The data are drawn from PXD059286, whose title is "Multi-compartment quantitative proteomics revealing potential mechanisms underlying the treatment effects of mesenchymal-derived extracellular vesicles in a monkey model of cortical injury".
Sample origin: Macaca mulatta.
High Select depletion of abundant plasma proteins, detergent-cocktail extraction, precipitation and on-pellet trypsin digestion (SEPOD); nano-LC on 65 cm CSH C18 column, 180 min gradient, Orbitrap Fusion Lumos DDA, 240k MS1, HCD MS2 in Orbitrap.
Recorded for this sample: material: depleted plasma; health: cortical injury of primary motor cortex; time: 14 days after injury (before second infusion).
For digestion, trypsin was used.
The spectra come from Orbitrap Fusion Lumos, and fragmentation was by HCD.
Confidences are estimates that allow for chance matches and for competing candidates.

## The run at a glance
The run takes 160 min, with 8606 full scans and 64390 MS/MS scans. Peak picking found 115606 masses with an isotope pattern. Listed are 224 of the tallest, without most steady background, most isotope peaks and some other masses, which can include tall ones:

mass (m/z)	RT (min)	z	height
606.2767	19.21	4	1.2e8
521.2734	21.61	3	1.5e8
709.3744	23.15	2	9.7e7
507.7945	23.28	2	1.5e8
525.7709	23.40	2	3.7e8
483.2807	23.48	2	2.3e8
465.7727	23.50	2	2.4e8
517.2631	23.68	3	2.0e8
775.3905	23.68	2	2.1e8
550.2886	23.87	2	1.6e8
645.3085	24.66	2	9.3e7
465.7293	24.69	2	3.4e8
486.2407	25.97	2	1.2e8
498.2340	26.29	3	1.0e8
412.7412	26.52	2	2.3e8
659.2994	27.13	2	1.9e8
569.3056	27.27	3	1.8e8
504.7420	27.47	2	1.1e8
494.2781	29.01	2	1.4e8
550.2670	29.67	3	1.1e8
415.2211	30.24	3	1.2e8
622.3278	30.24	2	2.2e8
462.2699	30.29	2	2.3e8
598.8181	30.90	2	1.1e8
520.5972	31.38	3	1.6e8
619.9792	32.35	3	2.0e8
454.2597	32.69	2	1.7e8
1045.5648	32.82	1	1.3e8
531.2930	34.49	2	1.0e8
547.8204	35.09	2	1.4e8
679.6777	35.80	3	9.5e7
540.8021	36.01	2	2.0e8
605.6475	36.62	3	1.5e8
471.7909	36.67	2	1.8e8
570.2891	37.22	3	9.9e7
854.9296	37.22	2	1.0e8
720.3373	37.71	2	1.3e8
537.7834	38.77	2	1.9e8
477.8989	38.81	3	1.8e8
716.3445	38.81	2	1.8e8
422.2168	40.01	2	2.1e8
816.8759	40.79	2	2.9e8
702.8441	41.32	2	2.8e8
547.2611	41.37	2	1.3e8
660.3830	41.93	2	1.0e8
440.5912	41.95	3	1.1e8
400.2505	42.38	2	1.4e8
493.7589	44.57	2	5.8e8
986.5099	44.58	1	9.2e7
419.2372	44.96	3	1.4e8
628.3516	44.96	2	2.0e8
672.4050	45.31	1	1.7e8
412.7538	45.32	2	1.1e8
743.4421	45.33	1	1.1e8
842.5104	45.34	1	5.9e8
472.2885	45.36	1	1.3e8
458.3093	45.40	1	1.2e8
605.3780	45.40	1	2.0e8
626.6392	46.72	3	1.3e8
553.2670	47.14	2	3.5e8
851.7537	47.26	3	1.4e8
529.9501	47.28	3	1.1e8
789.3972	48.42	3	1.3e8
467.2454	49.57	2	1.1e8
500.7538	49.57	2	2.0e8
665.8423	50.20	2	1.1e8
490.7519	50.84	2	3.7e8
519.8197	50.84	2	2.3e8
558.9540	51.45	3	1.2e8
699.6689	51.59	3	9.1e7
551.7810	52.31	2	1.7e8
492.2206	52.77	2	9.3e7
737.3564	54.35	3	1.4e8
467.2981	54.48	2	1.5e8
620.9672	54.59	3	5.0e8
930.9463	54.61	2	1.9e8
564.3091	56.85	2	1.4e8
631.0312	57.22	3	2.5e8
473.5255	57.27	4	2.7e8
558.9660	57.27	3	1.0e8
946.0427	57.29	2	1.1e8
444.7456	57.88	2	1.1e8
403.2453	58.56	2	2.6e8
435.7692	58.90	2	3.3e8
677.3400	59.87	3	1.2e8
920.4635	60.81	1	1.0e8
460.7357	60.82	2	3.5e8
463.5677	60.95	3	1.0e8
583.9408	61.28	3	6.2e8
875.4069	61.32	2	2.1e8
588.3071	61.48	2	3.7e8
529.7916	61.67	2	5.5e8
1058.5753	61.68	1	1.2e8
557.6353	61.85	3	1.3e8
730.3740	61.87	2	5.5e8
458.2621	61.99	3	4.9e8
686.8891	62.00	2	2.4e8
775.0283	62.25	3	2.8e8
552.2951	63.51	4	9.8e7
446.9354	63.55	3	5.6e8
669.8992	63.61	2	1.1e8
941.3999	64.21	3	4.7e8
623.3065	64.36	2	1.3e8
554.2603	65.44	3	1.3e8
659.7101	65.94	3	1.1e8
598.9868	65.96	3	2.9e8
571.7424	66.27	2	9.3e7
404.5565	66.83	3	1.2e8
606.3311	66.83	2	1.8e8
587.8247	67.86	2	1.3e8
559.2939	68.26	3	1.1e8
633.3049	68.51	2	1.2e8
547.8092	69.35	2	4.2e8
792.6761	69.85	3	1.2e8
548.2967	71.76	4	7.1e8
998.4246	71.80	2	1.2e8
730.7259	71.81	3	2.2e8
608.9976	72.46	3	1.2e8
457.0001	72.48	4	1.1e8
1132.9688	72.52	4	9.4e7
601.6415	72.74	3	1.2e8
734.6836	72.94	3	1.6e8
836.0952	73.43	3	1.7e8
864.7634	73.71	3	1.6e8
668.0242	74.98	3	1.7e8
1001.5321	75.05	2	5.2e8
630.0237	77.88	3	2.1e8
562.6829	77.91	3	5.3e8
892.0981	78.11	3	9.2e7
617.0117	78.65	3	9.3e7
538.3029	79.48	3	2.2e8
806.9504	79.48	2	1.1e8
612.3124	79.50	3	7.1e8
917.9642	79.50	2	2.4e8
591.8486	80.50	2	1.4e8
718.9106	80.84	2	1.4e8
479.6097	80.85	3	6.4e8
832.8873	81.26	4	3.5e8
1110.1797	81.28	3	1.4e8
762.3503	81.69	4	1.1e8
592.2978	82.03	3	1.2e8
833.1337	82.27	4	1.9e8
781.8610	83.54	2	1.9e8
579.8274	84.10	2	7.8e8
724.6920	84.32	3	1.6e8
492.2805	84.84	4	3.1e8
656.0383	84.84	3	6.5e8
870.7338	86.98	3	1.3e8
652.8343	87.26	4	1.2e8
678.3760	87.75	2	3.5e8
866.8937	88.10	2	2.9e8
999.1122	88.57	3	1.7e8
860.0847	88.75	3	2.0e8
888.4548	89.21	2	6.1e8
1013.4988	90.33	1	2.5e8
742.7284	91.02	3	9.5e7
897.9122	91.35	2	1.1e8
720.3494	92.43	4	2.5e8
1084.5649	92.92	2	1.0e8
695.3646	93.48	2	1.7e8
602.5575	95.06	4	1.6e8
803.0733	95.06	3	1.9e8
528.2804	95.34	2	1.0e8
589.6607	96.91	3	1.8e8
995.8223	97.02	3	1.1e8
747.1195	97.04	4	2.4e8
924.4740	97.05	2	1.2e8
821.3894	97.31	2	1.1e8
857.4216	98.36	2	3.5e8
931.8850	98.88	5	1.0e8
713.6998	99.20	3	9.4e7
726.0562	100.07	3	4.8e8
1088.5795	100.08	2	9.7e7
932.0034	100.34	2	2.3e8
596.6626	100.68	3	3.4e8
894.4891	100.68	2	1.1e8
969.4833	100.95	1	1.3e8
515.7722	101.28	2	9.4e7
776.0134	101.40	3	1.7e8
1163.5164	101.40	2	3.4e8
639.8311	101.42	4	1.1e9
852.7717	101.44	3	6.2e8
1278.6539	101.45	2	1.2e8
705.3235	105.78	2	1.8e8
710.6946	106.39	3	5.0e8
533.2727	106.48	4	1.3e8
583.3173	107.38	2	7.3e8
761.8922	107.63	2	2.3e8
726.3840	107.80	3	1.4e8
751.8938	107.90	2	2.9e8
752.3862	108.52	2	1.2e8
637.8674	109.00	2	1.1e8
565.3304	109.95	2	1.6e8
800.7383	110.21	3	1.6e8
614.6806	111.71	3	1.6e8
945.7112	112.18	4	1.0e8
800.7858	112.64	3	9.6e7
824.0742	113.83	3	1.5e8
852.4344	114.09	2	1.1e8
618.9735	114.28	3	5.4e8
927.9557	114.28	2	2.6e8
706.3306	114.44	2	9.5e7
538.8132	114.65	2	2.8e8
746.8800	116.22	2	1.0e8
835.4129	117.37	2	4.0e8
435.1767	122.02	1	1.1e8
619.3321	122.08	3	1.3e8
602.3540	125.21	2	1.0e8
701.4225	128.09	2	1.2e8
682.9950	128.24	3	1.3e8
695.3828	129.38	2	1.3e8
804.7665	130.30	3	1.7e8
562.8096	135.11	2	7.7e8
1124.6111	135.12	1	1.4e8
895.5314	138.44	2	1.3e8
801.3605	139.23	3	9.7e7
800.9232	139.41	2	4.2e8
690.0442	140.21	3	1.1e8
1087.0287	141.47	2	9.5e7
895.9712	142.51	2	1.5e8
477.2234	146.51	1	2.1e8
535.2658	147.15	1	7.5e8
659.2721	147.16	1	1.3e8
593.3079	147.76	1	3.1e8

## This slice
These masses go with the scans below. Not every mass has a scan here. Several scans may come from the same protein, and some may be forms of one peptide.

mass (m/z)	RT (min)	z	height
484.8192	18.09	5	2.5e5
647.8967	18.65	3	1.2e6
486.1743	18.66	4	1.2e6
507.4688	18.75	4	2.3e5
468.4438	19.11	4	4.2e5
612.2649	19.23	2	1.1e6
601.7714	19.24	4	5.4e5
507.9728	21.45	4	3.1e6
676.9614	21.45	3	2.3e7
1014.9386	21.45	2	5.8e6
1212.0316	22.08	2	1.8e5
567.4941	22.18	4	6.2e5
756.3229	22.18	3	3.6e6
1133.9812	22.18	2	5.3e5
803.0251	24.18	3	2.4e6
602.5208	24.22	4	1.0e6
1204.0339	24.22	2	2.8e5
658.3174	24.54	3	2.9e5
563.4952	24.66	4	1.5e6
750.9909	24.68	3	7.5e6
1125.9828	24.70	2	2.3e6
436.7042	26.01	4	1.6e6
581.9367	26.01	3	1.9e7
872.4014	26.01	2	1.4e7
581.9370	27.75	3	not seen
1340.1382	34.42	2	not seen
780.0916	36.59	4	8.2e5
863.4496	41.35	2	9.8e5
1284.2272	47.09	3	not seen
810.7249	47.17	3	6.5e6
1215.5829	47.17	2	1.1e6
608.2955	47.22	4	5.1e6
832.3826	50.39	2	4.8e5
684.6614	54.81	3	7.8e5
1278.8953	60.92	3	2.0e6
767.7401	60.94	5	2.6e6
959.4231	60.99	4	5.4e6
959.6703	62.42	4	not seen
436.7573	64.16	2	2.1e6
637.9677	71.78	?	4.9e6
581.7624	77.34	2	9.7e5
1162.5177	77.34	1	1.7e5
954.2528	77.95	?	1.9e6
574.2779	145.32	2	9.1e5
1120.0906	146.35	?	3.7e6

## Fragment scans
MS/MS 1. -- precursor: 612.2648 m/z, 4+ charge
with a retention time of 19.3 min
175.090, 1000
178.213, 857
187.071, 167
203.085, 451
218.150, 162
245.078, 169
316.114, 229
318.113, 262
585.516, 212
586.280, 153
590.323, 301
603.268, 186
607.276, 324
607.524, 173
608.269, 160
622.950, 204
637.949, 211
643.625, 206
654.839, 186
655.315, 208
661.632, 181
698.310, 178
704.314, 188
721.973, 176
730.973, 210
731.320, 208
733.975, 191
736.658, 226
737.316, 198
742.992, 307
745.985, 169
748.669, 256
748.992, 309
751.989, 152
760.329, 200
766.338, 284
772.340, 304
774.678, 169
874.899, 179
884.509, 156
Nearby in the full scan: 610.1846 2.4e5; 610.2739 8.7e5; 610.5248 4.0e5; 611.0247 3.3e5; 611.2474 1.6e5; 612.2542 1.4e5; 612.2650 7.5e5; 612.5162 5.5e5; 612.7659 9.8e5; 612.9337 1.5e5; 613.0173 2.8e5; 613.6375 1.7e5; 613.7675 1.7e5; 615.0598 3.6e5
Assignments: y2 at 218.150 | y8 at 884.509 | y11++ at 590.323 | y12++ at 654.839 | y22+++ at 772.340 | b2 at 203.085 | b3 at 318.113 | a2 at 175.090 | internal-EAD at 316.114
Proposed peptides:
* MADEAGSEADHEGTHSTKRGHAK and an aluminium ion in place of three protons (+23.958 Da), position not fixed by the fragments - 40%
* other - 60%

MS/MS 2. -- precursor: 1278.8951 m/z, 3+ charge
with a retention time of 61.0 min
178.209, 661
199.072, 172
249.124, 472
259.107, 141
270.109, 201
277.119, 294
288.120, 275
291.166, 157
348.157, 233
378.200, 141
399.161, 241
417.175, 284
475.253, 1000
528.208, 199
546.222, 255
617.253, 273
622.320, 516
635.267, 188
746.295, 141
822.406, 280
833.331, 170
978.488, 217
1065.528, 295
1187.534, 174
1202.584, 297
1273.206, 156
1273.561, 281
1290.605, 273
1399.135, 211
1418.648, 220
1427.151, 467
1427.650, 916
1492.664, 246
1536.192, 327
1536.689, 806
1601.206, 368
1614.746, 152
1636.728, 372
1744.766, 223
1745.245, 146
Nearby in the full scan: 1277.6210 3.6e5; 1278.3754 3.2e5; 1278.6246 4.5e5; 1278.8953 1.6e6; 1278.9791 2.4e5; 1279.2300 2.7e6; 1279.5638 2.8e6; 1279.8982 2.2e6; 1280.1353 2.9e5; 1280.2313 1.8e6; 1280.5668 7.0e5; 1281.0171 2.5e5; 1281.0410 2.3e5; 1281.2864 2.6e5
Assignments: y3 at 291.166 | y4 at 378.200 | y5 at 475.253 | y6 at 622.320 | y8 at 822.406 | y10 at 978.488 | y11 at 1065.528 | y12 at 1202.584 | y16 at 1614.746 | y25++ at 1290.605 | y28++ at 1427.151 | y29++ at 1492.664 | y30++ at 1536.192 | b2 at 277.119 | b3 at 348.157 | b6 at 635.267 | y28-NH3++ at 1418.648 | b2-H2O at 259.107 | b4-H2O at 417.175 | b5-H2O at 546.222 | b6-H2O at 617.253 | b7-H2O at 746.295 | b8-H2O at 833.331 | a2 at 249.124 | internal-ASE-H2O at 270.109 | internal-ASE at 288.120 | y28++ isotope at 1427.650 | y30++ isotope at 1536.689
Proposed peptides:
* EFASEAESMGSESGTFTNTKETSSHHSGVAEFPSSGK - 90%

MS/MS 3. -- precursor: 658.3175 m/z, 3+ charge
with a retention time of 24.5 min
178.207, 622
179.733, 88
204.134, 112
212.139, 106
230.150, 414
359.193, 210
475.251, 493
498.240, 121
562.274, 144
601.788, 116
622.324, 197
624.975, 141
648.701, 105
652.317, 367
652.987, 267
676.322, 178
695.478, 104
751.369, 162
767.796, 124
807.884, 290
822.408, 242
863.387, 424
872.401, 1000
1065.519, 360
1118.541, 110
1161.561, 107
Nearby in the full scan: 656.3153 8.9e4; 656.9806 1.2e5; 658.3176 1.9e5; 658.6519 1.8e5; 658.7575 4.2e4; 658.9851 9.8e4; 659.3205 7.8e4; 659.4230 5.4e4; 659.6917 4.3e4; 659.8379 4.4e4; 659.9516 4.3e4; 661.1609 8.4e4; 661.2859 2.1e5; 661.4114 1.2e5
Relative to scan 2, this peptide measures about 1861.73 Da lighter. Shared peaks include that scan's y5, y6, y8 and y11.
Assignments: y2 at 204.134 | y5 at 475.251 | y6 at 622.324 | y7 at 751.369 | y8 at 822.408 | y11 at 1065.519 | y12++ at 601.788 | y16++ at 807.884 | y17++ at 872.401 | b2 at 230.150 | b3 at 359.193 | b9++ at 498.240 | b13++ at 676.322 | y17-H2O++ at 863.387 | b2-H2O at 212.139 | precursor-H2O+++ at 652.317
Proposed peptides:
* TKETSSHHSGVAEFPSSGK - 99%

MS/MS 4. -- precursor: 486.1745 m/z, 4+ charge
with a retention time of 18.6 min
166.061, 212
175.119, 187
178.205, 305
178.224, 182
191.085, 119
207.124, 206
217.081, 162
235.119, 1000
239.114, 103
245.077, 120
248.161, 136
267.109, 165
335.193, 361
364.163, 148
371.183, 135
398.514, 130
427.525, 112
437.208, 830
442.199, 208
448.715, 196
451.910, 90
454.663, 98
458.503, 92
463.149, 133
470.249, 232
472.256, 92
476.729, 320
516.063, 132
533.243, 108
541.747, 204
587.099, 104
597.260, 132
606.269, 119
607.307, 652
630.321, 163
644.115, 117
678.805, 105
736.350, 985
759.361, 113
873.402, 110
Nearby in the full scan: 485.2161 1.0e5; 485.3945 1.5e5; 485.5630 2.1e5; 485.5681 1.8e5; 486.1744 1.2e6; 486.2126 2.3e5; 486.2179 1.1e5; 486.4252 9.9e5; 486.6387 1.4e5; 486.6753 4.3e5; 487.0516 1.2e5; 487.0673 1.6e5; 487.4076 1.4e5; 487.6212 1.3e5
Assignments: y2 at 248.161 | y3 at 335.193 | y4 at 472.256 | y6 at 630.321 | y7 at 759.361 | y8++ at 448.715 | y10++ at 541.747 | y11++ at 606.269 | b4 at 516.063 | b5 at 587.099 | b6 at 644.115 | y7-H2O++ at 371.183 | y11-H2O++ at 597.260 | a2 at 191.085
Proposed peptides:
* M[Oxidation]ADEAGSEADHEGTHSTK + an iron(III) ion in place of three protons (+52.911 Da) (site open) - 90%

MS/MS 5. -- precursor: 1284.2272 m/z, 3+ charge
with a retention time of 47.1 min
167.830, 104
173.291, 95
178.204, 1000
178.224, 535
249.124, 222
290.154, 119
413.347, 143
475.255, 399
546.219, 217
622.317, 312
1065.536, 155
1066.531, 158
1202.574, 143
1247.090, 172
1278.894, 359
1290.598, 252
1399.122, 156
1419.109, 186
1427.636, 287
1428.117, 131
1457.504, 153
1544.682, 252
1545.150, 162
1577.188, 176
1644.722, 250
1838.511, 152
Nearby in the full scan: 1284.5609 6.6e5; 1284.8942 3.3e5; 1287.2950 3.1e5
Against scan 2, the neutral mass is about 16.00 Da heavier. Shared peaks include that scan's y5, y6, y11, y12 and y25++.
Assignments: y5 at 475.255 | y6 at 622.317 | y11 at 1065.536 | y12 at 1202.574 | y24++ at 1247.090 | y25++ at 1290.598 | b5-H2O at 546.219 | a2 at 249.124 | y11 isotope at 1066.531
Proposed peptides:
* EFASEAESM[Oxidation]GSESGTFTNTKETSSHHSGVAEFPSSGK - 60%
* other - 40%

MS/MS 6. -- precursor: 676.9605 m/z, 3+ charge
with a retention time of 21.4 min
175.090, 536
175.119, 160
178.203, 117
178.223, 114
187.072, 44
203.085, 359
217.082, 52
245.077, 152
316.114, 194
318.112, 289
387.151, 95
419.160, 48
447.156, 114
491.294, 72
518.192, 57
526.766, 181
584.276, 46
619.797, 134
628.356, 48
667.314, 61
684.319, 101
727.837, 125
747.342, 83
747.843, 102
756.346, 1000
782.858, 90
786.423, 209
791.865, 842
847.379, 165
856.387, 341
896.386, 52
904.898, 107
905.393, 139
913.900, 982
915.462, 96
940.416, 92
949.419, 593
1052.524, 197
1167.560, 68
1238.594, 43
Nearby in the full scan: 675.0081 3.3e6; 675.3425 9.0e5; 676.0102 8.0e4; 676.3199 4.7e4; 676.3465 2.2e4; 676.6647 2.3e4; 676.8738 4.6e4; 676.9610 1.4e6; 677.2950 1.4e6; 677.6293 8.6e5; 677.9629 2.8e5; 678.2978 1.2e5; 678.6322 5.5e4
Assignments: y1 at 175.119 | y4 at 491.294 | y5 at 628.356 | y7 at 786.423 | y8 at 915.462 | y9 at 1052.524 | y9++ at 526.766 | y10 at 1167.560 | y10++ at 584.276 | y11 at 1238.594 | y11++ at 619.797 | y12++ at 684.319 | y13++ at 727.837 | y14++ at 756.346 | y15++ at 791.865 | y16++ at 856.387 | y17++ at 913.900 | y18++ at 949.419 | b2 at 203.085 | b3 at 318.112 | b4 at 447.156 | b5 at 518.192 | y14-H2O++ at 747.342 | y15-H2O++ at 782.858 | y16-H2O++ at 847.379 | y17-H2O++ at 904.898 | y17-NH3++ at 905.393 | y18-H2O++ at 940.416 | a2 at 175.090 | a4 at 419.160 | internal-AD at 187.072 | internal-SE at 217.082 | internal-DE at 245.077 | internal-ADE at 316.114 | internal-ADEA at 387.151 | y14-H2O++ isotope at 747.843
Proposed peptides:
* MADEAGSEADHEGTHSTKR - 99%

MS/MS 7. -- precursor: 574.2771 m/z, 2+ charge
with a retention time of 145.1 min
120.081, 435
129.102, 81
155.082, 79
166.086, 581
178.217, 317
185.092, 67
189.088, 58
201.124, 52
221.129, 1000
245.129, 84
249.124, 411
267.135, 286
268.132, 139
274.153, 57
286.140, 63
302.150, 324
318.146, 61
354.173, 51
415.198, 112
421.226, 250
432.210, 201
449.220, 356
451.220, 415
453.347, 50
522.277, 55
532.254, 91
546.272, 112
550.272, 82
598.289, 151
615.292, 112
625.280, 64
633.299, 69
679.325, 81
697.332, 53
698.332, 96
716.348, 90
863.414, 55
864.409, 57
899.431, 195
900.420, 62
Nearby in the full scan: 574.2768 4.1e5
Assignments: y1 at 166.086 | y2 at 267.135 | y4 at 451.220 | y5 at 598.289 | y8 at 899.431 | b2 at 249.124 | b5 at 550.272 | b6 at 697.332 | b5-H2O at 532.254 | b6-H2O at 679.325 | b8-H2O at 863.414 | a2 at 221.129 | internal-PG at 155.082 | internal-PS at 185.092 | internal-ST at 189.088 | internal-FP at 245.129 | internal-PST-H2O at 268.132 | internal-PST at 286.140 | internal-FPG at 302.150 | internal-FPGF at 449.220 | internal-PGFFP at 546.272 | immonium F at 120.081
Proposed peptides:
* TFPGFFPSTF - 99%

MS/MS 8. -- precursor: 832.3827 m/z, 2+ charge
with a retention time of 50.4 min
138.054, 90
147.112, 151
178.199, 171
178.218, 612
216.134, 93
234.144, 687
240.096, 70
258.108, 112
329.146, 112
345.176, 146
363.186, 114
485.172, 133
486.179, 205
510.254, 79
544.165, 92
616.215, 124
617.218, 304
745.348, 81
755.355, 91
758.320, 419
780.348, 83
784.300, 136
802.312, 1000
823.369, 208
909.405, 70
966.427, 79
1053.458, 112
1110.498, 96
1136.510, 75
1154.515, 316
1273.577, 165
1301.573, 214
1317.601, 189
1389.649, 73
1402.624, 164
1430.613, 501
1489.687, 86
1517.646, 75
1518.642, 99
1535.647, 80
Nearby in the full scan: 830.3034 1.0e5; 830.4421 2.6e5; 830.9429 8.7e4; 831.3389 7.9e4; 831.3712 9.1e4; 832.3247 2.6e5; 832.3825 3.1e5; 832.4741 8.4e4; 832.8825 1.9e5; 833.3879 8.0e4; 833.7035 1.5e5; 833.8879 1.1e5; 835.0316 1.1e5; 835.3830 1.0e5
Assignments: y1 at 147.112 | y2 at 234.144 | y3 at 363.186 | y4 at 510.254 | y7 at 755.355 | y11 at 1317.601 | y13 at 1489.687 | y13++ at 745.348 | b8 at 909.405 | b9 at 966.427 | b10 at 1053.458 | b12 at 1301.573 | b13 at 1430.613 | b14 at 1517.646 | y2-H2O at 216.134 | y3-H2O at 345.176 | y14-NH3++ at 780.348 | b3-H2O at 258.108 | b4-H2O at 329.146 | a12 at 1273.577 | a13 at 1402.624 | precursor-H2O++ at 823.369 | b14 isotope at 1518.642
Proposed peptides:
* SSTAYNREGSTFESK - 99%

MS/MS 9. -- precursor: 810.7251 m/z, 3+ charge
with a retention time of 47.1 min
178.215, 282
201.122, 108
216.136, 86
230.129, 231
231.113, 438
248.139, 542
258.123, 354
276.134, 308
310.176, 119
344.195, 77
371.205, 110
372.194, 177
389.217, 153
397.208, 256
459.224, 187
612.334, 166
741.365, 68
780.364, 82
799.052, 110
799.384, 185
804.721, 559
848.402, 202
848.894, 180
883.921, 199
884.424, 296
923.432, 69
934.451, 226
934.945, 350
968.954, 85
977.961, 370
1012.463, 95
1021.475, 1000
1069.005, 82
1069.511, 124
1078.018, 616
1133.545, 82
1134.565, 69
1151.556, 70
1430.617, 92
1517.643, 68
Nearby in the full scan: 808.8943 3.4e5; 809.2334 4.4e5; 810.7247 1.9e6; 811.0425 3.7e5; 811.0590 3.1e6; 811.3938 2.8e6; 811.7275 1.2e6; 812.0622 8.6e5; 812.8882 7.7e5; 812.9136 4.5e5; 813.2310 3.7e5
Assignments: y2 at 310.176 | y3 at 397.208 | y5 at 612.334 | y10 at 1133.545 | y14++ at 848.402 | y15++ at 883.921 | y16++ at 934.451 | y17++ at 977.961 | y18++ at 1021.475 | y19++ at 1078.018 | y20++ at 1151.556 | b2 at 276.134 | b3 at 389.217 | y17-H2O++ at 968.954 | y19-H2O++ at 1069.005 | y19-NH3++ at 1069.511 | b2-H2O at 258.123 | b3-H2O at 371.205 | b3-NH3 at 372.194 | b4-NH3 at 459.224 | a2 at 248.139 | precursor-H2O+++ at 804.721 | internal-IS at 201.122 | internal-SK at 216.136 | y15++ isotope at 884.424 | y16++ isotope at 934.945
Proposed peptides:
* QFISSTAYNREGSTFESKSYK - 99%

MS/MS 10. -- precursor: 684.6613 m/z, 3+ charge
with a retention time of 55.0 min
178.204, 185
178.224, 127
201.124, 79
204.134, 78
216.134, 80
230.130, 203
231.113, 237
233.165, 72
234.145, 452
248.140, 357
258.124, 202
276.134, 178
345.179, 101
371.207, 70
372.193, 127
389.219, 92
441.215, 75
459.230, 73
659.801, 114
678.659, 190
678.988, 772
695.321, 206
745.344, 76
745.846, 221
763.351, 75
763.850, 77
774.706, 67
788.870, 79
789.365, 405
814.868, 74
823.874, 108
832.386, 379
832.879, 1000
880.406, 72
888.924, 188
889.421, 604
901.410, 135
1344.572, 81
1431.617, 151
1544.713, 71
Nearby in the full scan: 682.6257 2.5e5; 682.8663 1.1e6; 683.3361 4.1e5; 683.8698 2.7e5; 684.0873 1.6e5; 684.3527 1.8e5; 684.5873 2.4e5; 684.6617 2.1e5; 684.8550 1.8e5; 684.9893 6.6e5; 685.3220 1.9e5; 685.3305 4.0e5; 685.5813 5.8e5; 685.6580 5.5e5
Relative to scan 9, the neutral mass is about 378.19 Da lighter. The peaks in common include scan 9's b2 and b3. Moved by the same mass, divided by the ion's charge: that scan's y5 to 234.145 (y2 here), y16++ to 745.344 (y13++ here), y17++ to 788.870 (y14++ here), y18++ to 832.386 (y15++ here), y19++ to 888.924 (y16++ here).
Assignments: y2 at 234.145 | y13++ at 745.344 | y14++ at 788.870 | y15++ at 832.386 | y16++ at 888.924 | b2 at 276.134 | b3 at 389.219 | y2-H2O at 216.134 | y3-H2O at 345.179 | y15-NH3++ at 823.874 | b2-H2O at 258.124 | b3-H2O at 371.207 | b3-NH3 at 372.193 | b14-NH3++ at 763.351 | b16-NH3++ at 901.410 | a2 at 248.140 | precursor-H2O+++ at 678.659 | precursor-NH3+++ at 678.988 | internal-IS at 201.124 | b14-NH3++ isotope at 763.850
Proposed peptides:
* QFISSTAYNREGSTFESK - 90%

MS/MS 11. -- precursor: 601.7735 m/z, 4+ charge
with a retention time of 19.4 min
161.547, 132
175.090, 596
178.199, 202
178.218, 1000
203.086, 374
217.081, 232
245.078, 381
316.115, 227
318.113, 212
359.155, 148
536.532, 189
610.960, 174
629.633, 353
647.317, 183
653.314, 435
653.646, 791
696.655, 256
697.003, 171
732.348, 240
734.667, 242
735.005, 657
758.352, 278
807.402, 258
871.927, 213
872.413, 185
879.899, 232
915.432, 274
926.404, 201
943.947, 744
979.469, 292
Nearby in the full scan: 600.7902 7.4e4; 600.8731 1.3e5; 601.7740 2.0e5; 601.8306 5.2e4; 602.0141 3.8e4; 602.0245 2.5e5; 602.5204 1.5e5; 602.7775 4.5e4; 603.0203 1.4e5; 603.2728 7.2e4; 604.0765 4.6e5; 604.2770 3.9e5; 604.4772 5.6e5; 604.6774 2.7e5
Assignments: y15++ at 807.402 | y16++ at 871.927 | y17++ at 915.432 | y18++ at 943.947 | y18+++ at 629.633 | y19++ at 979.469 | y19+++ at 653.314 | y21+++ at 734.667 | y22+++ at 758.352 | b2 at 203.086 | b3 at 318.113 | b16+++ at 536.532 | a2 at 175.090 | internal-SE at 217.081 | internal-DE at 245.078 | internal-ADE at 316.115 | y19+++ isotope at 653.646
Proposed peptides:
* MADEAGSEADHEGT[Dehydrated]HSTKRGHAK - 10%
* MADEAGSEADHEGTHST[Dehydrated]KRGHAK - 10%
* MADEAGSEAD[Dehydrated]HEGTHSTKRGHAK - 10%
* MADEAGSEADHEGTHS[Dehydrated]TKRGHAK - 5%
* other - 65%

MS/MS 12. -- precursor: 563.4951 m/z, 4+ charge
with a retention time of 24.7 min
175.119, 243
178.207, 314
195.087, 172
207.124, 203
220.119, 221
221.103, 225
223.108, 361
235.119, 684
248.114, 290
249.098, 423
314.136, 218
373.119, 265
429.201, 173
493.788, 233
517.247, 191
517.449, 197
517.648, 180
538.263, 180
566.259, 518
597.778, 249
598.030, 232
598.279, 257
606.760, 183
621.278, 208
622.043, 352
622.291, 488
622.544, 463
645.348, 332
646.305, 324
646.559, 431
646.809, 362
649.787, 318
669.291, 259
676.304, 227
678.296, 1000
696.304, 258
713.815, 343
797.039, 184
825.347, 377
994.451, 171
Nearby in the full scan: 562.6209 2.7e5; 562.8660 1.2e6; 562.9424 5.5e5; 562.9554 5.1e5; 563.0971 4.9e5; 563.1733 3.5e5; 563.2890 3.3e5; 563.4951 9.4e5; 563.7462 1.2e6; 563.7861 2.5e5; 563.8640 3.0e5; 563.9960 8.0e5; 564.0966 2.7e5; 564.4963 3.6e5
Assignments: y12++ at 649.787 | y13++ at 678.296 | y14++ at 713.815 | b6 at 696.304 | b7 at 825.347 | y13-H2O++ at 669.291 | a2 at 223.108
Proposed peptides:
* SYKMADEAGSEADHEGTHSTK - 60%
* other - 40%

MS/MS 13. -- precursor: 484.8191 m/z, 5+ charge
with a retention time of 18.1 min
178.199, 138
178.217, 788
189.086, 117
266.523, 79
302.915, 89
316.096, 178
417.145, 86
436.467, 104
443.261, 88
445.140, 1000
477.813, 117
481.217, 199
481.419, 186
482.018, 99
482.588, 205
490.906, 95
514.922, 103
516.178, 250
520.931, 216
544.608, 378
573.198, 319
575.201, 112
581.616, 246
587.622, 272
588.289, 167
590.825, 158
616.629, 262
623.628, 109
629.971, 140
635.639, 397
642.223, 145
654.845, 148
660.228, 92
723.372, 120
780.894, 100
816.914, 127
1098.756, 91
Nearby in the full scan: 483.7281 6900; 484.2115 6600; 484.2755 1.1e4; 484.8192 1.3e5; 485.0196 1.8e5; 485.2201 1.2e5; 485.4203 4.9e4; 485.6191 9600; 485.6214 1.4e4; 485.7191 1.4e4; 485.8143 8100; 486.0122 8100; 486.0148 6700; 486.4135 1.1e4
Assignments: y12++ at 654.845 | y13++ at 723.372 | y13+++ at 482.588 | y14++ at 780.894 | y14+++ at 520.931 | y15+++ at 544.608 | y16+++ at 587.622 | y17+++ at 616.629 | y18+++ at 635.639 | b3 at 316.096 | b4 at 445.140 | b5 at 516.178 | b6 at 573.198 | b7 at 660.228 | b7-H2O at 642.223 | a4 at 417.145 | precursor-H2O^5 at 481.217 | precursor-NH3^5 at 481.419 | internal-ST at 189.086
Proposed peptides:
* M[Oxidation]AD[Dehydrated]EAGSEADHEGTHSTKRGHAK - 35%
* other - 65%

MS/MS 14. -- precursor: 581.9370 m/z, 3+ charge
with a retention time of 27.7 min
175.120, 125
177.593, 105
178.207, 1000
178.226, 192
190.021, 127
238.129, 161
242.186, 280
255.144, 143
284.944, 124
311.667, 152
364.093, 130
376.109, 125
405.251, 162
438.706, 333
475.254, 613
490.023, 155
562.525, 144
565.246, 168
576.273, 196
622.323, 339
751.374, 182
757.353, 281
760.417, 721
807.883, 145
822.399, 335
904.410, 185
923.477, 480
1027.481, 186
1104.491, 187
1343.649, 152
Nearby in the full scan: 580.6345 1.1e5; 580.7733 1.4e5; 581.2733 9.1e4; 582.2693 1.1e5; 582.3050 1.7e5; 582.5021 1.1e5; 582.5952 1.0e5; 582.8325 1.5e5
Relative to scan 3, this peptide measures about 229.14 Da lighter. The peaks in common include that scan's y5, y6, y7, y8 and y16++.
Assignments: y5 at 475.254 | y5++ at 238.129 | y6 at 622.323 | y6++ at 311.667 | y7 at 751.374 | y8 at 822.399 | y15++ at 757.353 | y16++ at 807.883 | b11-H2O at 1104.491
Proposed peptides:
* ETSSHHSGVAEFPSSGK - 90%

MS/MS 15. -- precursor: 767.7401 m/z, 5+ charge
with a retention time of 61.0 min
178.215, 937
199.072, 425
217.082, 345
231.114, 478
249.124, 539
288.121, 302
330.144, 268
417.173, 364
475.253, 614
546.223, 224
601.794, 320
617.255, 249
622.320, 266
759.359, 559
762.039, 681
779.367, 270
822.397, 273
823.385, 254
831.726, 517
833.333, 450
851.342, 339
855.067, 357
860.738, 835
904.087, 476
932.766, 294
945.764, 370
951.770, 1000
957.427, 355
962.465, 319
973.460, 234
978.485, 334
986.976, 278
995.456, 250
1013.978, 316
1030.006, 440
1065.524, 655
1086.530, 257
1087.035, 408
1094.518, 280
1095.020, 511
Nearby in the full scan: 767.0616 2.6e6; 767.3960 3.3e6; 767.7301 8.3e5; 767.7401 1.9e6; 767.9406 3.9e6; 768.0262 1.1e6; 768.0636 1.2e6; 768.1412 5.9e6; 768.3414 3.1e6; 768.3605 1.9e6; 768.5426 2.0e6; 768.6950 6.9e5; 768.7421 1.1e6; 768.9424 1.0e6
Same neutral mass as scan 2, at another charge and at about the same time. Shared peaks include that scan's y5, y6, y8, y10 and y11.
Assignments: y5 at 475.253 | y6 at 622.320 | y8 at 822.397 | y10 at 978.485 | y11 at 1065.524 | y12++ at 601.794 | y19++ at 986.976 | y21++ at 1094.518 | y24+++ at 831.726 | y25+++ at 860.738 | y27+++ at 932.766 | y28+++ at 951.770 | y29+++ at 995.456 | b8 at 851.342 | b3-H2O at 330.144 | b4-H2O at 417.173 | b5-H2O at 546.223 | b6-H2O at 617.255 | b8-H2O at 833.333 | a2 at 249.124 | internal-SE-H2O at 199.072 | internal-SE at 217.082 | internal-ASE at 288.121 | y21++ isotope at 1095.020
Proposed peptides:
* EFASEAESMGSESGTFTNTKETSSHHSGVAEFPSSGK - 90%

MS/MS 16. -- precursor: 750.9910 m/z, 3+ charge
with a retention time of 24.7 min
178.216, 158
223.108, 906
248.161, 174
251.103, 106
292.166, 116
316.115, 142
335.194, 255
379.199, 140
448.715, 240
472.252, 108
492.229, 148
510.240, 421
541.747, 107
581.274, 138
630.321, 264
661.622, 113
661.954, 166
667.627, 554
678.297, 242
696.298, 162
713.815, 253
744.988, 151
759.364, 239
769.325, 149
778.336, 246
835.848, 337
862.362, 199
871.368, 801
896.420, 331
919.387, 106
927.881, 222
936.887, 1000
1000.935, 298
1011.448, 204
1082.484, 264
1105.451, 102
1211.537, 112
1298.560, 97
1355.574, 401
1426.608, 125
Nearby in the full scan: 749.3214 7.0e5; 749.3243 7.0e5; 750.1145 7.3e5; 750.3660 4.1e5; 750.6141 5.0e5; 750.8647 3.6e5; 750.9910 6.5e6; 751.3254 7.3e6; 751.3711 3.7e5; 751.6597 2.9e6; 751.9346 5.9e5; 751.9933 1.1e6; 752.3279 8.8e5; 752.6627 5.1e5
Compared with scan 4, this peptide measures about 309.28 Da heavier. Shared peaks include scan 4's y2, y3, y4, y6, y7, y8++ and y10++.
Assignments: y2 at 248.161 | y3 at 335.194 | y4 at 472.252 | y6 at 630.321 | y7 at 759.364 | y8 at 896.420 | y8++ at 448.715 | y9 at 1011.448 | y10 at 1082.484 | y10++ at 541.747 | y11 at 1211.537 | y12 at 1298.560 | y13 at 1355.574 | y13++ at 678.297 | y14 at 1426.608 | y14++ at 713.815 | y15++ at 778.336 | y16++ at 835.848 | y17++ at 871.368 | y18++ at 936.887 | y19++ at 1000.935 | y19+++ at 667.627 | b2 at 251.103 | b3 at 379.199 | b4 at 510.240 | b5 at 581.274 | b6 at 696.298 | y15-H2O++ at 769.325 | y17-H2O++ at 862.362 | y18-H2O++ at 927.881 | b4-H2O at 492.229 | a2 at 223.108 | precursor-H2O+++ at 744.988 | internal-YK at 292.166 | internal-ADE at 316.115
Proposed peptides:
* SYKMADEAGSEADHEGTHSTK - 99%

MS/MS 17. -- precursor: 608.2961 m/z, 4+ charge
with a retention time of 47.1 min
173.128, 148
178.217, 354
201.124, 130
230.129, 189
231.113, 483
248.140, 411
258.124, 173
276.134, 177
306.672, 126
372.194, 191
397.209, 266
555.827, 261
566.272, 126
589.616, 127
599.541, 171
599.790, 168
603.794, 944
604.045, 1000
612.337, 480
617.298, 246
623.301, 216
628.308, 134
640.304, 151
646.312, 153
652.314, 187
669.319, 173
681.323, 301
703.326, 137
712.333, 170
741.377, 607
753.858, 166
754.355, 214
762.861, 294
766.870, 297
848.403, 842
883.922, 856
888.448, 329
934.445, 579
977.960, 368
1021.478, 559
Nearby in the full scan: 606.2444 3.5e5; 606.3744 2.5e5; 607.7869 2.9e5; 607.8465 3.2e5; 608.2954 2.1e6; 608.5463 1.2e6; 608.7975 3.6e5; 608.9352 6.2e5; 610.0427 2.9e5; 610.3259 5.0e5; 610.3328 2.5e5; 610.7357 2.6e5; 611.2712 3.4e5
The same neutral mass as scan 9, in a different charge state and at about the same time. The peaks in common include scan 9's b2, y3, y5, y14++, y15++, y16++, y17++ and y18++.
Assignments: y3 at 397.209 | y5 at 612.337 | y5++ at 306.672 | y6 at 741.377 | y7 at 888.448 | y13++ at 766.870 | y14++ at 848.403 | y15++ at 883.922 | y15+++ at 589.616 | y16++ at 934.445 | y16+++ at 623.301 | y17++ at 977.960 | y17+++ at 652.314 | y18++ at 1021.478 | y18+++ at 681.323 | b2 at 276.134 | b2-H2O at 258.124 | b3-NH3 at 372.194 | b11-H2O++ at 640.304 | b12-NH3++ at 669.319 | b13-H2O++ at 712.333 | b14-H2O++ at 762.861 | a2 at 248.140 | precursor-H2O++++ at 603.794 | precursor-NH3++++ at 604.045 | internal-IS-CO at 173.128 | internal-IS at 201.124
Proposed peptides:
* QFISSTAYNREGSTFESKSYK - 99%

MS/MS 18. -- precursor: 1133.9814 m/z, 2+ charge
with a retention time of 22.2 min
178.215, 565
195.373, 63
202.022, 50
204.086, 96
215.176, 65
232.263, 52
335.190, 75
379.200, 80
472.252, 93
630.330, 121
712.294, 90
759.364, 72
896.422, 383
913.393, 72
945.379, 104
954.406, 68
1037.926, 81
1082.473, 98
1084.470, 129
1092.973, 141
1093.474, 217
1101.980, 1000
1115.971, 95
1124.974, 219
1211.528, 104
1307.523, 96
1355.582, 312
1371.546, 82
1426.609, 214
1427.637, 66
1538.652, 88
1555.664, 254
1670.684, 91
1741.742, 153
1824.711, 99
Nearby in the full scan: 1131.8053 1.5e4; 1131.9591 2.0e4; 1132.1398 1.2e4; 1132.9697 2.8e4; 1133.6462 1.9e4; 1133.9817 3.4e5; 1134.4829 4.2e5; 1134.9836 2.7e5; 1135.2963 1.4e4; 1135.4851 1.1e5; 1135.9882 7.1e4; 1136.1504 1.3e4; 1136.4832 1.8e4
Compared with scan 16, this peptide measures about 16.00 Da heavier. Shared peaks include that scan's y4, y6, y7, y8, y10, y11, y13 and y14. Moved by the same mass: scan 16's b6 to 712.294.
Assignments: y3 at 335.190 | y4 at 472.252 | y6 at 630.330 | y7 at 759.364 | y8 at 896.422 | y10 at 1082.473 | y11 at 1211.528 | y13 at 1355.582 | y14 at 1426.609 | y15 at 1555.664 | y16 at 1670.684 | y17 at 1741.742 | b3 at 379.200 | b6 at 712.294 | b13 at 1371.546 | y15-NH3 at 1538.652 | precursor-CH4SO++ at 1101.980 | precursor-H2O++ at 1124.974
Proposed peptides:
* SYKM[Oxidation]ADEAGSEADHEGTHSTK - 99%

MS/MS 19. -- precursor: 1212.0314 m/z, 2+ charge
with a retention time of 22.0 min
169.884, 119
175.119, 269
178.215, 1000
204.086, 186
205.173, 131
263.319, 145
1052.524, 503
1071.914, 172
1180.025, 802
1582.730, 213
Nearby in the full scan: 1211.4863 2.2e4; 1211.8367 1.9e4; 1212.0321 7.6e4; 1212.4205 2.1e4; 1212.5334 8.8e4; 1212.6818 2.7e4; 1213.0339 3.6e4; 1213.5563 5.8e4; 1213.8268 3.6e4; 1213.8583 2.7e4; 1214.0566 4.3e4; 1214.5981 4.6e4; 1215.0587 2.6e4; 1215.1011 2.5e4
Assignments: y1 at 175.119 | y9 at 1052.524 | y15 at 1582.730 | precursor-CH4SO++ at 1180.025
Proposed peptides:
* SYKM[Oxidation]ADEAGSEADHEGTHSTKR - 60%
* other - 40%

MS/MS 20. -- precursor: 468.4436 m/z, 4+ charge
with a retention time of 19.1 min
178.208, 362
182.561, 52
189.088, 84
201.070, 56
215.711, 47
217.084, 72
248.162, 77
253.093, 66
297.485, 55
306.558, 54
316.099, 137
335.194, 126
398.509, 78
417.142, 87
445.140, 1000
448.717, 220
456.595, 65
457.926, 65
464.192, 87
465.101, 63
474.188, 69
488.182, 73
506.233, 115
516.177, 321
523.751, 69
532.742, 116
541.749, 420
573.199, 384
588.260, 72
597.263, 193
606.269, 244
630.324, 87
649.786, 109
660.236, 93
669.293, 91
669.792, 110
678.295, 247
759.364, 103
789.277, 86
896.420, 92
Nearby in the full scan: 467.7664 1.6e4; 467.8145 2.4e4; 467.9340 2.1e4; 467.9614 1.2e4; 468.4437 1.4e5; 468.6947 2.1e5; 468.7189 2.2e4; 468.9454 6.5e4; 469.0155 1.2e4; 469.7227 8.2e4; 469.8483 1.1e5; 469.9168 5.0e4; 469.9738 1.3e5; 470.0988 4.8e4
Compared with scan 4, this peptide measures about 70.92 Da lighter. The peaks in common include that scan's y2, y3, y6, y7, y8++, y10++ and y11++. Moved by the same mass: that scan's b4 to 445.140, b5 to 516.177, b6 to 573.199.
Assignments: y2 at 248.162 | y3 at 335.194 | y6 at 630.324 | y7 at 759.364 | y8 at 896.420 | y8++ at 448.717 | y9++ at 506.233 | y10++ at 541.749 | y11++ at 606.269 | y12++ at 649.786 | y13++ at 678.295 | b3 at 316.099 | b4 at 445.140 | b5 at 516.177 | b6 at 573.199 | b7 at 660.236 | b8 at 789.277 | y10-H2O++ at 532.742 | y11-H2O++ at 597.263 | y13-H2O++ at 669.293 | y13-NH3++ at 669.792 | b2-H2O at 201.070 | a5 at 488.182 | precursor-NH3++++ at 464.192 | internal-ST at 189.088 | internal-SE at 217.084 | internal-DH at 253.093
Proposed peptides:
* M[Oxidation]AD[Dehydrated]EAGSEADHEGTHSTK - 75%
* M[Oxidation]ADE[Dehydrated]AGSEADHEGTHSTK - 10%
* other - 15%

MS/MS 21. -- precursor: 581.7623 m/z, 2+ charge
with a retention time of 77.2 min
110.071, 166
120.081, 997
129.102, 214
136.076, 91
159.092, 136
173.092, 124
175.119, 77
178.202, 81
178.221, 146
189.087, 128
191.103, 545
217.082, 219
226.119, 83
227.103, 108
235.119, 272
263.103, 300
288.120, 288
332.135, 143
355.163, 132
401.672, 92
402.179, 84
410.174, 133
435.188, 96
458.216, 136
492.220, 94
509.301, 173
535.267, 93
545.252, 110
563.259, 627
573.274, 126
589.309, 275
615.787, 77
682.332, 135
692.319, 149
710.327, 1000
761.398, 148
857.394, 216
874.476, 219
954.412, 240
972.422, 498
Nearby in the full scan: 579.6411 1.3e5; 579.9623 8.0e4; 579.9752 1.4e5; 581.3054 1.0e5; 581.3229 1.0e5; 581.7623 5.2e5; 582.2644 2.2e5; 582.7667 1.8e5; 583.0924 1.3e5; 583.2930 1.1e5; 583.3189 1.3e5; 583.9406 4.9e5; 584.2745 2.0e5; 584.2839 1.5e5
Assignments: y2 at 191.103 | b2 at 235.119 | b5 at 492.220 | b6 at 563.259 | b7 at 710.327 | b8 at 857.394 | b9 at 972.422 | y2-H2O at 173.092 | y3-H2O at 288.120 | y4-H2O at 435.188 | b3-H2O at 332.135 | b6-H2O at 545.252 | b7-H2O at 692.319 | b9-H2O at 954.412 | a7 at 682.332 | internal-DT-CO at 189.087 | internal-DT at 217.082 | internal-FD at 263.103 | internal-PDAA at 355.163 | internal-FFD at 410.174 | immonium H at 110.071 | immonium F at 120.081
Proposed peptides:
* HPDAAAFFDTA - 99%

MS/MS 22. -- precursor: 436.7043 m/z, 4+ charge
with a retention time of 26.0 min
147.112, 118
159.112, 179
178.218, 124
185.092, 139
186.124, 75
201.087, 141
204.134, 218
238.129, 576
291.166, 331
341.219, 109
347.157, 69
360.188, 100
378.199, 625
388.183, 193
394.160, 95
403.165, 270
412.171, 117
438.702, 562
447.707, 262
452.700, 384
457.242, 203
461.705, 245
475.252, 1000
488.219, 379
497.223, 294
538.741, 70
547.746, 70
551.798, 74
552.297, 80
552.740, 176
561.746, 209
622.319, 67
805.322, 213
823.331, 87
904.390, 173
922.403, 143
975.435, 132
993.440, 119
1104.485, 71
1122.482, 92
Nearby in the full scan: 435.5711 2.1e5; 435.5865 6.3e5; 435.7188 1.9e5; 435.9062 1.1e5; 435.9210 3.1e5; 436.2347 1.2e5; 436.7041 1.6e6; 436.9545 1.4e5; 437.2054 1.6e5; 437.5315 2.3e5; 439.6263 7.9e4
Same neutral mass as scan 14, at another charge, but 2 min earlier. Recurring here: that scan's y5, y5++ and y6.
Assignments: y1 at 147.112 | y2 at 204.134 | y3 at 291.166 | y4 at 378.199 | y5 at 475.252 | y5++ at 238.129 | y6 at 622.319 | b8 at 823.331 | b8++ at 412.171 | b9 at 922.403 | b9++ at 461.705 | b10 at 993.440 | b10++ at 497.223 | b11 at 1122.482 | b11++ at 561.746 | y2-H2O at 186.124 | y4-H2O at 360.188 | y5-H2O at 457.242 | b8-H2O at 805.322 | b8-H2O++ at 403.165 | b9-H2O at 904.390 | b9-H2O++ at 452.700 | b10-H2O at 975.435 | b10-H2O++ at 488.219 | b11-H2O++ at 552.740 | internal-PS at 185.092 | internal-AE at 201.087
Proposed peptides:
* ETSSHHSGVAEFPSSGK - 99%

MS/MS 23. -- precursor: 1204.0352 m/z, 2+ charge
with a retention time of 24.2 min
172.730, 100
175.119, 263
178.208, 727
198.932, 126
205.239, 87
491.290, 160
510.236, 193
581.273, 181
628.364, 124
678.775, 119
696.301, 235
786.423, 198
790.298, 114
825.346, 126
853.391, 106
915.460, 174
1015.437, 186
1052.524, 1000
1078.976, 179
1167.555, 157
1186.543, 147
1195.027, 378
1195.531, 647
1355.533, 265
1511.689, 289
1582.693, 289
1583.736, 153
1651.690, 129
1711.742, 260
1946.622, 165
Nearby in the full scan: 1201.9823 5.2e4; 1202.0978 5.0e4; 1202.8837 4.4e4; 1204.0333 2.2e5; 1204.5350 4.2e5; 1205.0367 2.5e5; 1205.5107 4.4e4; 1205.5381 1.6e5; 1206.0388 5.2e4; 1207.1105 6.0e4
Against scan 16, the neutral mass is about 156.10 Da heavier. The peaks in common include scan 16's b4, b5 and b6. Shifted by that mass: scan 16's y3 to 491.290 (y4 here), y4 to 628.364 (y5 here), y6 to 786.423 (y7 here), y7 to 915.460 (y8 here), y8 to 1052.524 (y9 here).
Assignments: y1 at 175.119 | y4 at 491.290 | y5 at 628.364 | y7 at 786.423 | y8 at 915.460 | y9 at 1052.524 | y10 at 1167.555 | y14 at 1511.689 | y15 at 1582.693 | y16 at 1711.742 | y20++ at 1078.976 | b4 at 510.236 | b5 at 581.273 | b6 at 696.301 | b7 at 825.346 | b13 at 1355.533 | precursor-H2O++ at 1195.027 | precursor-NH3++ at 1195.531
Proposed peptides:
* SYKMADEAGSEADHEGTHSTKR - 99%

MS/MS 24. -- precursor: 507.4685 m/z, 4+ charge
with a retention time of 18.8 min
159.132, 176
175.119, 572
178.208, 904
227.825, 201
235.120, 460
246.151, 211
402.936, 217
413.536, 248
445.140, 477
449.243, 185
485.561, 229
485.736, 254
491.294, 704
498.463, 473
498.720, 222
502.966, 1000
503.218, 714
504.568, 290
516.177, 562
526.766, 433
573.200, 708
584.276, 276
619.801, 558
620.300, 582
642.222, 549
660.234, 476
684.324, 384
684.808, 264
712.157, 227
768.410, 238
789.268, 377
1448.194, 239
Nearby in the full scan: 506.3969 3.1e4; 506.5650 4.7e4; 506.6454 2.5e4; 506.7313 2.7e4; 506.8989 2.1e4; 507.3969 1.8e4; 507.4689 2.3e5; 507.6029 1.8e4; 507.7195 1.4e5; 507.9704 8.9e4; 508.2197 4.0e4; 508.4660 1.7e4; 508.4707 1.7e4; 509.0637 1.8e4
Assignments: y1 at 175.119 | y4 at 491.294 | y4++ at 246.151 | y9++ at 526.766 | y10++ at 584.276 | y11++ at 619.801 | y11+++ at 413.536 | y12++ at 684.324 | b7 at 660.234 | b8 at 789.268 | y7-H2O at 768.410 | b4-H2O at 445.140 | b5-H2O at 516.177 | b6-H2O at 573.200 | b7-H2O at 642.222 | precursor-H2O++++ at 502.966 | precursor-NH3++++ at 503.218 | y11++ isotope at 620.300
Proposed peptides:
* M[Oxidation]ADEAGS[Dehydrated]EADHEGTHSTKR - 40%
* M[Oxidation]AD[Dehydrated]EAGSEADHEGTHSTKR - 35%
* M[Oxidation]ADE[Dehydrated]AGSEADHEGTHSTKR - 10%
* other - 15%

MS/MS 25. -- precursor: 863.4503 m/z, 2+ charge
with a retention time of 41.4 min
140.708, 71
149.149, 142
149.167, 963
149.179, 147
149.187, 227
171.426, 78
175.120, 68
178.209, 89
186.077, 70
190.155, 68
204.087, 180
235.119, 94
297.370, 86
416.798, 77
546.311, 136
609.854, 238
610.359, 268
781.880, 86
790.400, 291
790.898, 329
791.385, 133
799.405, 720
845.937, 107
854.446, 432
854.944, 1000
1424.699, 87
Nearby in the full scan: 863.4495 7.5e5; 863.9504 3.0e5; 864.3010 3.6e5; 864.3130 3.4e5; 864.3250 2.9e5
Assignments: no assignments
Proposed peptides: unassigned

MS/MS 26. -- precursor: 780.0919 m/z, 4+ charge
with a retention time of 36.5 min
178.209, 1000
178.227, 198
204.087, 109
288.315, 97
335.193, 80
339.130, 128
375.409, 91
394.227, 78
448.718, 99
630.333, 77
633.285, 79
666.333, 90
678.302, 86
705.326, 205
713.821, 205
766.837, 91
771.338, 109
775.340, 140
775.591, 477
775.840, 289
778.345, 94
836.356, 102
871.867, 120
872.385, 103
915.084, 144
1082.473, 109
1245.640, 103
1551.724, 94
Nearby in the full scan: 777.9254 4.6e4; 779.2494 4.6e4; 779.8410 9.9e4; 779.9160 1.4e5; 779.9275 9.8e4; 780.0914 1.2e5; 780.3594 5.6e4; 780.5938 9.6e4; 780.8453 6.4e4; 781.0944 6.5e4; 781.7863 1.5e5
Assignments: y3 at 335.193 | y6 at 630.333 | y8++ at 448.718 | y10 at 1082.473 | y13++ at 678.302 | y14++ at 713.821 | y15++ at 778.345 | b16-H2O++ at 872.385 | precursor-H2O++++ at 775.340 | precursor-NH3++++ at 775.591 | precursor-NH3++++ isotope at 775.840
Proposed peptides:
* EGSTFESKSYKMADEAGSEADHEGTHSTK via the M+1 peak - 90%

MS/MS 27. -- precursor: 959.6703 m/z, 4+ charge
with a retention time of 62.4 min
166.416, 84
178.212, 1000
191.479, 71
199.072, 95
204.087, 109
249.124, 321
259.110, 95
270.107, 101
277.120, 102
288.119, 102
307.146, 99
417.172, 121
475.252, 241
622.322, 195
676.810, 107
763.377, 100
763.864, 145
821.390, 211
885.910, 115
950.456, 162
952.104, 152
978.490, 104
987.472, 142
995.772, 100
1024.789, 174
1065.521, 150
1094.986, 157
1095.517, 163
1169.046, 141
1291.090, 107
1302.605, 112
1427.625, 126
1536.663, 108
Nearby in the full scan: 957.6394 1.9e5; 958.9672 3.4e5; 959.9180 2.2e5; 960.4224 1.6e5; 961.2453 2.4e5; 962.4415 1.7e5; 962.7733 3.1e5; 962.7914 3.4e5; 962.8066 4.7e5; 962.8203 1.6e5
Relative to scan 15, the neutral mass is about 0.99 Da heavier. Recurring here: scan 15's y5, y6, y10 and y11. Shifted by that mass, divided by the ion's charge: scan 15's y28+++ to 952.104, y29+++ to 995.772.
Assignments: y5 at 475.252 | y6 at 622.322 | y10 at 978.490 | y11 at 1065.521 | y25++ at 1291.090 | y28++ at 1427.625 | y28+++ at 952.104 | y29+++ at 995.772 | y30++ at 1536.663 | y30+++ at 1024.789 | b2 at 277.120 | b2-H2O at 259.110 | b4-H2O at 417.172 | a2 at 249.124 | internal-ASE-H2O at 270.107 | internal-ASE at 288.119
Proposed peptides:
* EFASEAESMGSESGTFTN[Deamidated]TKETSSHHSGVAEFPSSGK - 60%
* other - 40%

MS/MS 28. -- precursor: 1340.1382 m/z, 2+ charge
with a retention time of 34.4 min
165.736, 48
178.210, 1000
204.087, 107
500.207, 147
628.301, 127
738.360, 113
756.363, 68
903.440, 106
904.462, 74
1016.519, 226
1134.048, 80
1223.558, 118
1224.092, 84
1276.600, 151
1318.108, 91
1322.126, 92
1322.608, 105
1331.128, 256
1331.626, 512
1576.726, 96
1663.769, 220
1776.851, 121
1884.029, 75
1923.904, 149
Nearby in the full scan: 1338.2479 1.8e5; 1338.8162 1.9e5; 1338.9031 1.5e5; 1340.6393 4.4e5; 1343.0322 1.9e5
Assignments: y14 at 1576.726 | y15 at 1663.769 | y16 at 1776.851 | y17 at 1923.904 | y20++ at 1134.048 | b5 at 500.207 | b6 at 628.301 | b7 at 756.363 | b8 at 903.440 | b9 at 1016.519 | b22++ at 1223.558 | b7-H2O at 738.360 | precursor-H2O++ at 1331.128 | precursor-NH3++ at 1331.626
Proposed peptides:
* TSSHSKQFISSTAYNREGSTFESK - 90%

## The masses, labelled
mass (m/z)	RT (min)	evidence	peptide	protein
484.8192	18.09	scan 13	M[Oxidation]AD[Dehydrated]EAGSEADHEGTHSTKRGHAK (only a guess)	FGA, if the peptide is right
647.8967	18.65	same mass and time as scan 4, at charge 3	M[Oxidation]ADEAGSEADHEGTHSTK and an iron(III) ion in place of three protons (+52.911 Da), position not fixed by the fragments	FGA
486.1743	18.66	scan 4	M[Oxidation]ADEAGSEADHEGTHSTK with an iron(III) ion in place of three protons (+52.911 Da); the site is not settled	FGA
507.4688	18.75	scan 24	M[Oxidation]ADEAGS[Dehydrated]EADHEGTHSTKR (site uncertain)	FGA
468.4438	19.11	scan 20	M[Oxidation]AD[Dehydrated]EAGSEADHEGTHSTK (uncertain)	FGA, if the peptide is right
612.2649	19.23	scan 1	MADEAGSEADHEGTHSTKRGHAK and an aluminium ion in place of three protons (+23.958 Da), position not fixed by the fragments (only a guess)	FGA, if the peptide is right
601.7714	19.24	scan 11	MADEAGSEADHEGT[Dehydrated]HSTKRGHAK (only a guess)	FGA, if the peptide is right
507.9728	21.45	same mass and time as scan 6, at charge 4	MADEAGSEADHEGTHSTKR	FGA
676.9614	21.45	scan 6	MADEAGSEADHEGTHSTKR	FGA
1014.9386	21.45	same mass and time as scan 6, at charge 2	MADEAGSEADHEGTHSTKR	FGA
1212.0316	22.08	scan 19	SYKM[Oxidation]ADEAGSEADHEGTHSTKR (uncertain)	FGA, if the peptide is right
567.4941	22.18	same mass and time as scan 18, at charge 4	SYKM[Oxidation]ADEAGSEADHEGTHSTK	FGA
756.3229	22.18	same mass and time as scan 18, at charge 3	SYKM[Oxidation]ADEAGSEADHEGTHSTK	FGA
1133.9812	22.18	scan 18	SYKM[Oxidation]ADEAGSEADHEGTHSTK	FGA
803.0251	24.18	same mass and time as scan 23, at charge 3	SYKMADEAGSEADHEGTHSTKR	FGA
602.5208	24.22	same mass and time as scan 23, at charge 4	SYKMADEAGSEADHEGTHSTKR	FGA
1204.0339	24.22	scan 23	SYKMADEAGSEADHEGTHSTKR	FGA
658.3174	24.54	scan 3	TKETSSHHSGVAEFPSSGK	FGA
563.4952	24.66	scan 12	SYKMADEAGSEADHEGTHSTK (uncertain)	FGA, if the peptide is right
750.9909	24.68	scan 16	SYKMADEAGSEADHEGTHSTK	FGA
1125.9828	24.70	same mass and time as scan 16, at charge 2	SYKMADEAGSEADHEGTHSTK	FGA
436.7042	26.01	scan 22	ETSSHHSGVAEFPSSGK	FGA
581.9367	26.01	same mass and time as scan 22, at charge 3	ETSSHHSGVAEFPSSGK	FGA
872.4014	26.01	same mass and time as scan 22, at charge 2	ETSSHHSGVAEFPSSGK	FGA
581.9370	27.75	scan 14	ETSSHHSGVAEFPSSGK	FGA
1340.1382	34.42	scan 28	TSSHSKQFISSTAYNREGSTFESK	FGA
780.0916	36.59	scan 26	EGSTFESKSYKMADEAGSEADHEGTHSTK via the M+1 peak	FGA
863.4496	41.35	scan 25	unlabelled	-
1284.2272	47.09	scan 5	EFASEAESM[Oxidation]GSESGTFTNTKETSSHHSGVAEFPSSGK (uncertain)	FGA, if the peptide is right
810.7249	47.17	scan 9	QFISSTAYNREGSTFESKSYK	FGA
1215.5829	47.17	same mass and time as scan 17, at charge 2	QFISSTAYNREGSTFESKSYK	FGA
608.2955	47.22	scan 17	QFISSTAYNREGSTFESKSYK	FGA
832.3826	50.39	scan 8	SSTAYNREGSTFESK	FGA
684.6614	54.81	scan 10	QFISSTAYNREGSTFESK	FGA
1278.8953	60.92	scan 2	EFASEAESMGSESGTFTNTKETSSHHSGVAEFPSSGK	FGA
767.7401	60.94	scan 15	EFASEAESMGSESGTFTNTKETSSHHSGVAEFPSSGK	FGA
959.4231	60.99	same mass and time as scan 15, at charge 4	EFASEAESMGSESGTFTNTKETSSHHSGVAEFPSSGK	FGA
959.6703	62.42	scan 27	EFASEAESMGSESGTFTN[Deamidated]TKETSSHHSGVAEFPSSGK (uncertain)	FGA, if the peptide is right
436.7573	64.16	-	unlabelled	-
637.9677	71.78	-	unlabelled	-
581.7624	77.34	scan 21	HPDAAAFFDTA	FGA
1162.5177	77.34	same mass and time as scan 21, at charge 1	HPDAAAFFDTA	FGA
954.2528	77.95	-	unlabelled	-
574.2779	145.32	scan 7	TFPGFFPSTF	FGA
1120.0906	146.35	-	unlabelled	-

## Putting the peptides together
- Scans 2, 3, 4, 6, 7, 8, 9, 10, 14, 15, 16, 17, 18, 21, 22, 23, 24, 26 and 28: 14 peptides of Fibrinogen alpha chain (FGA, F6UZ60). These scans cover residues 575-585, 590-599 and 601-683 of its 928 residues. Scans 1, 5, 11, 12, 13, 19, 20 and 27 may belong here too.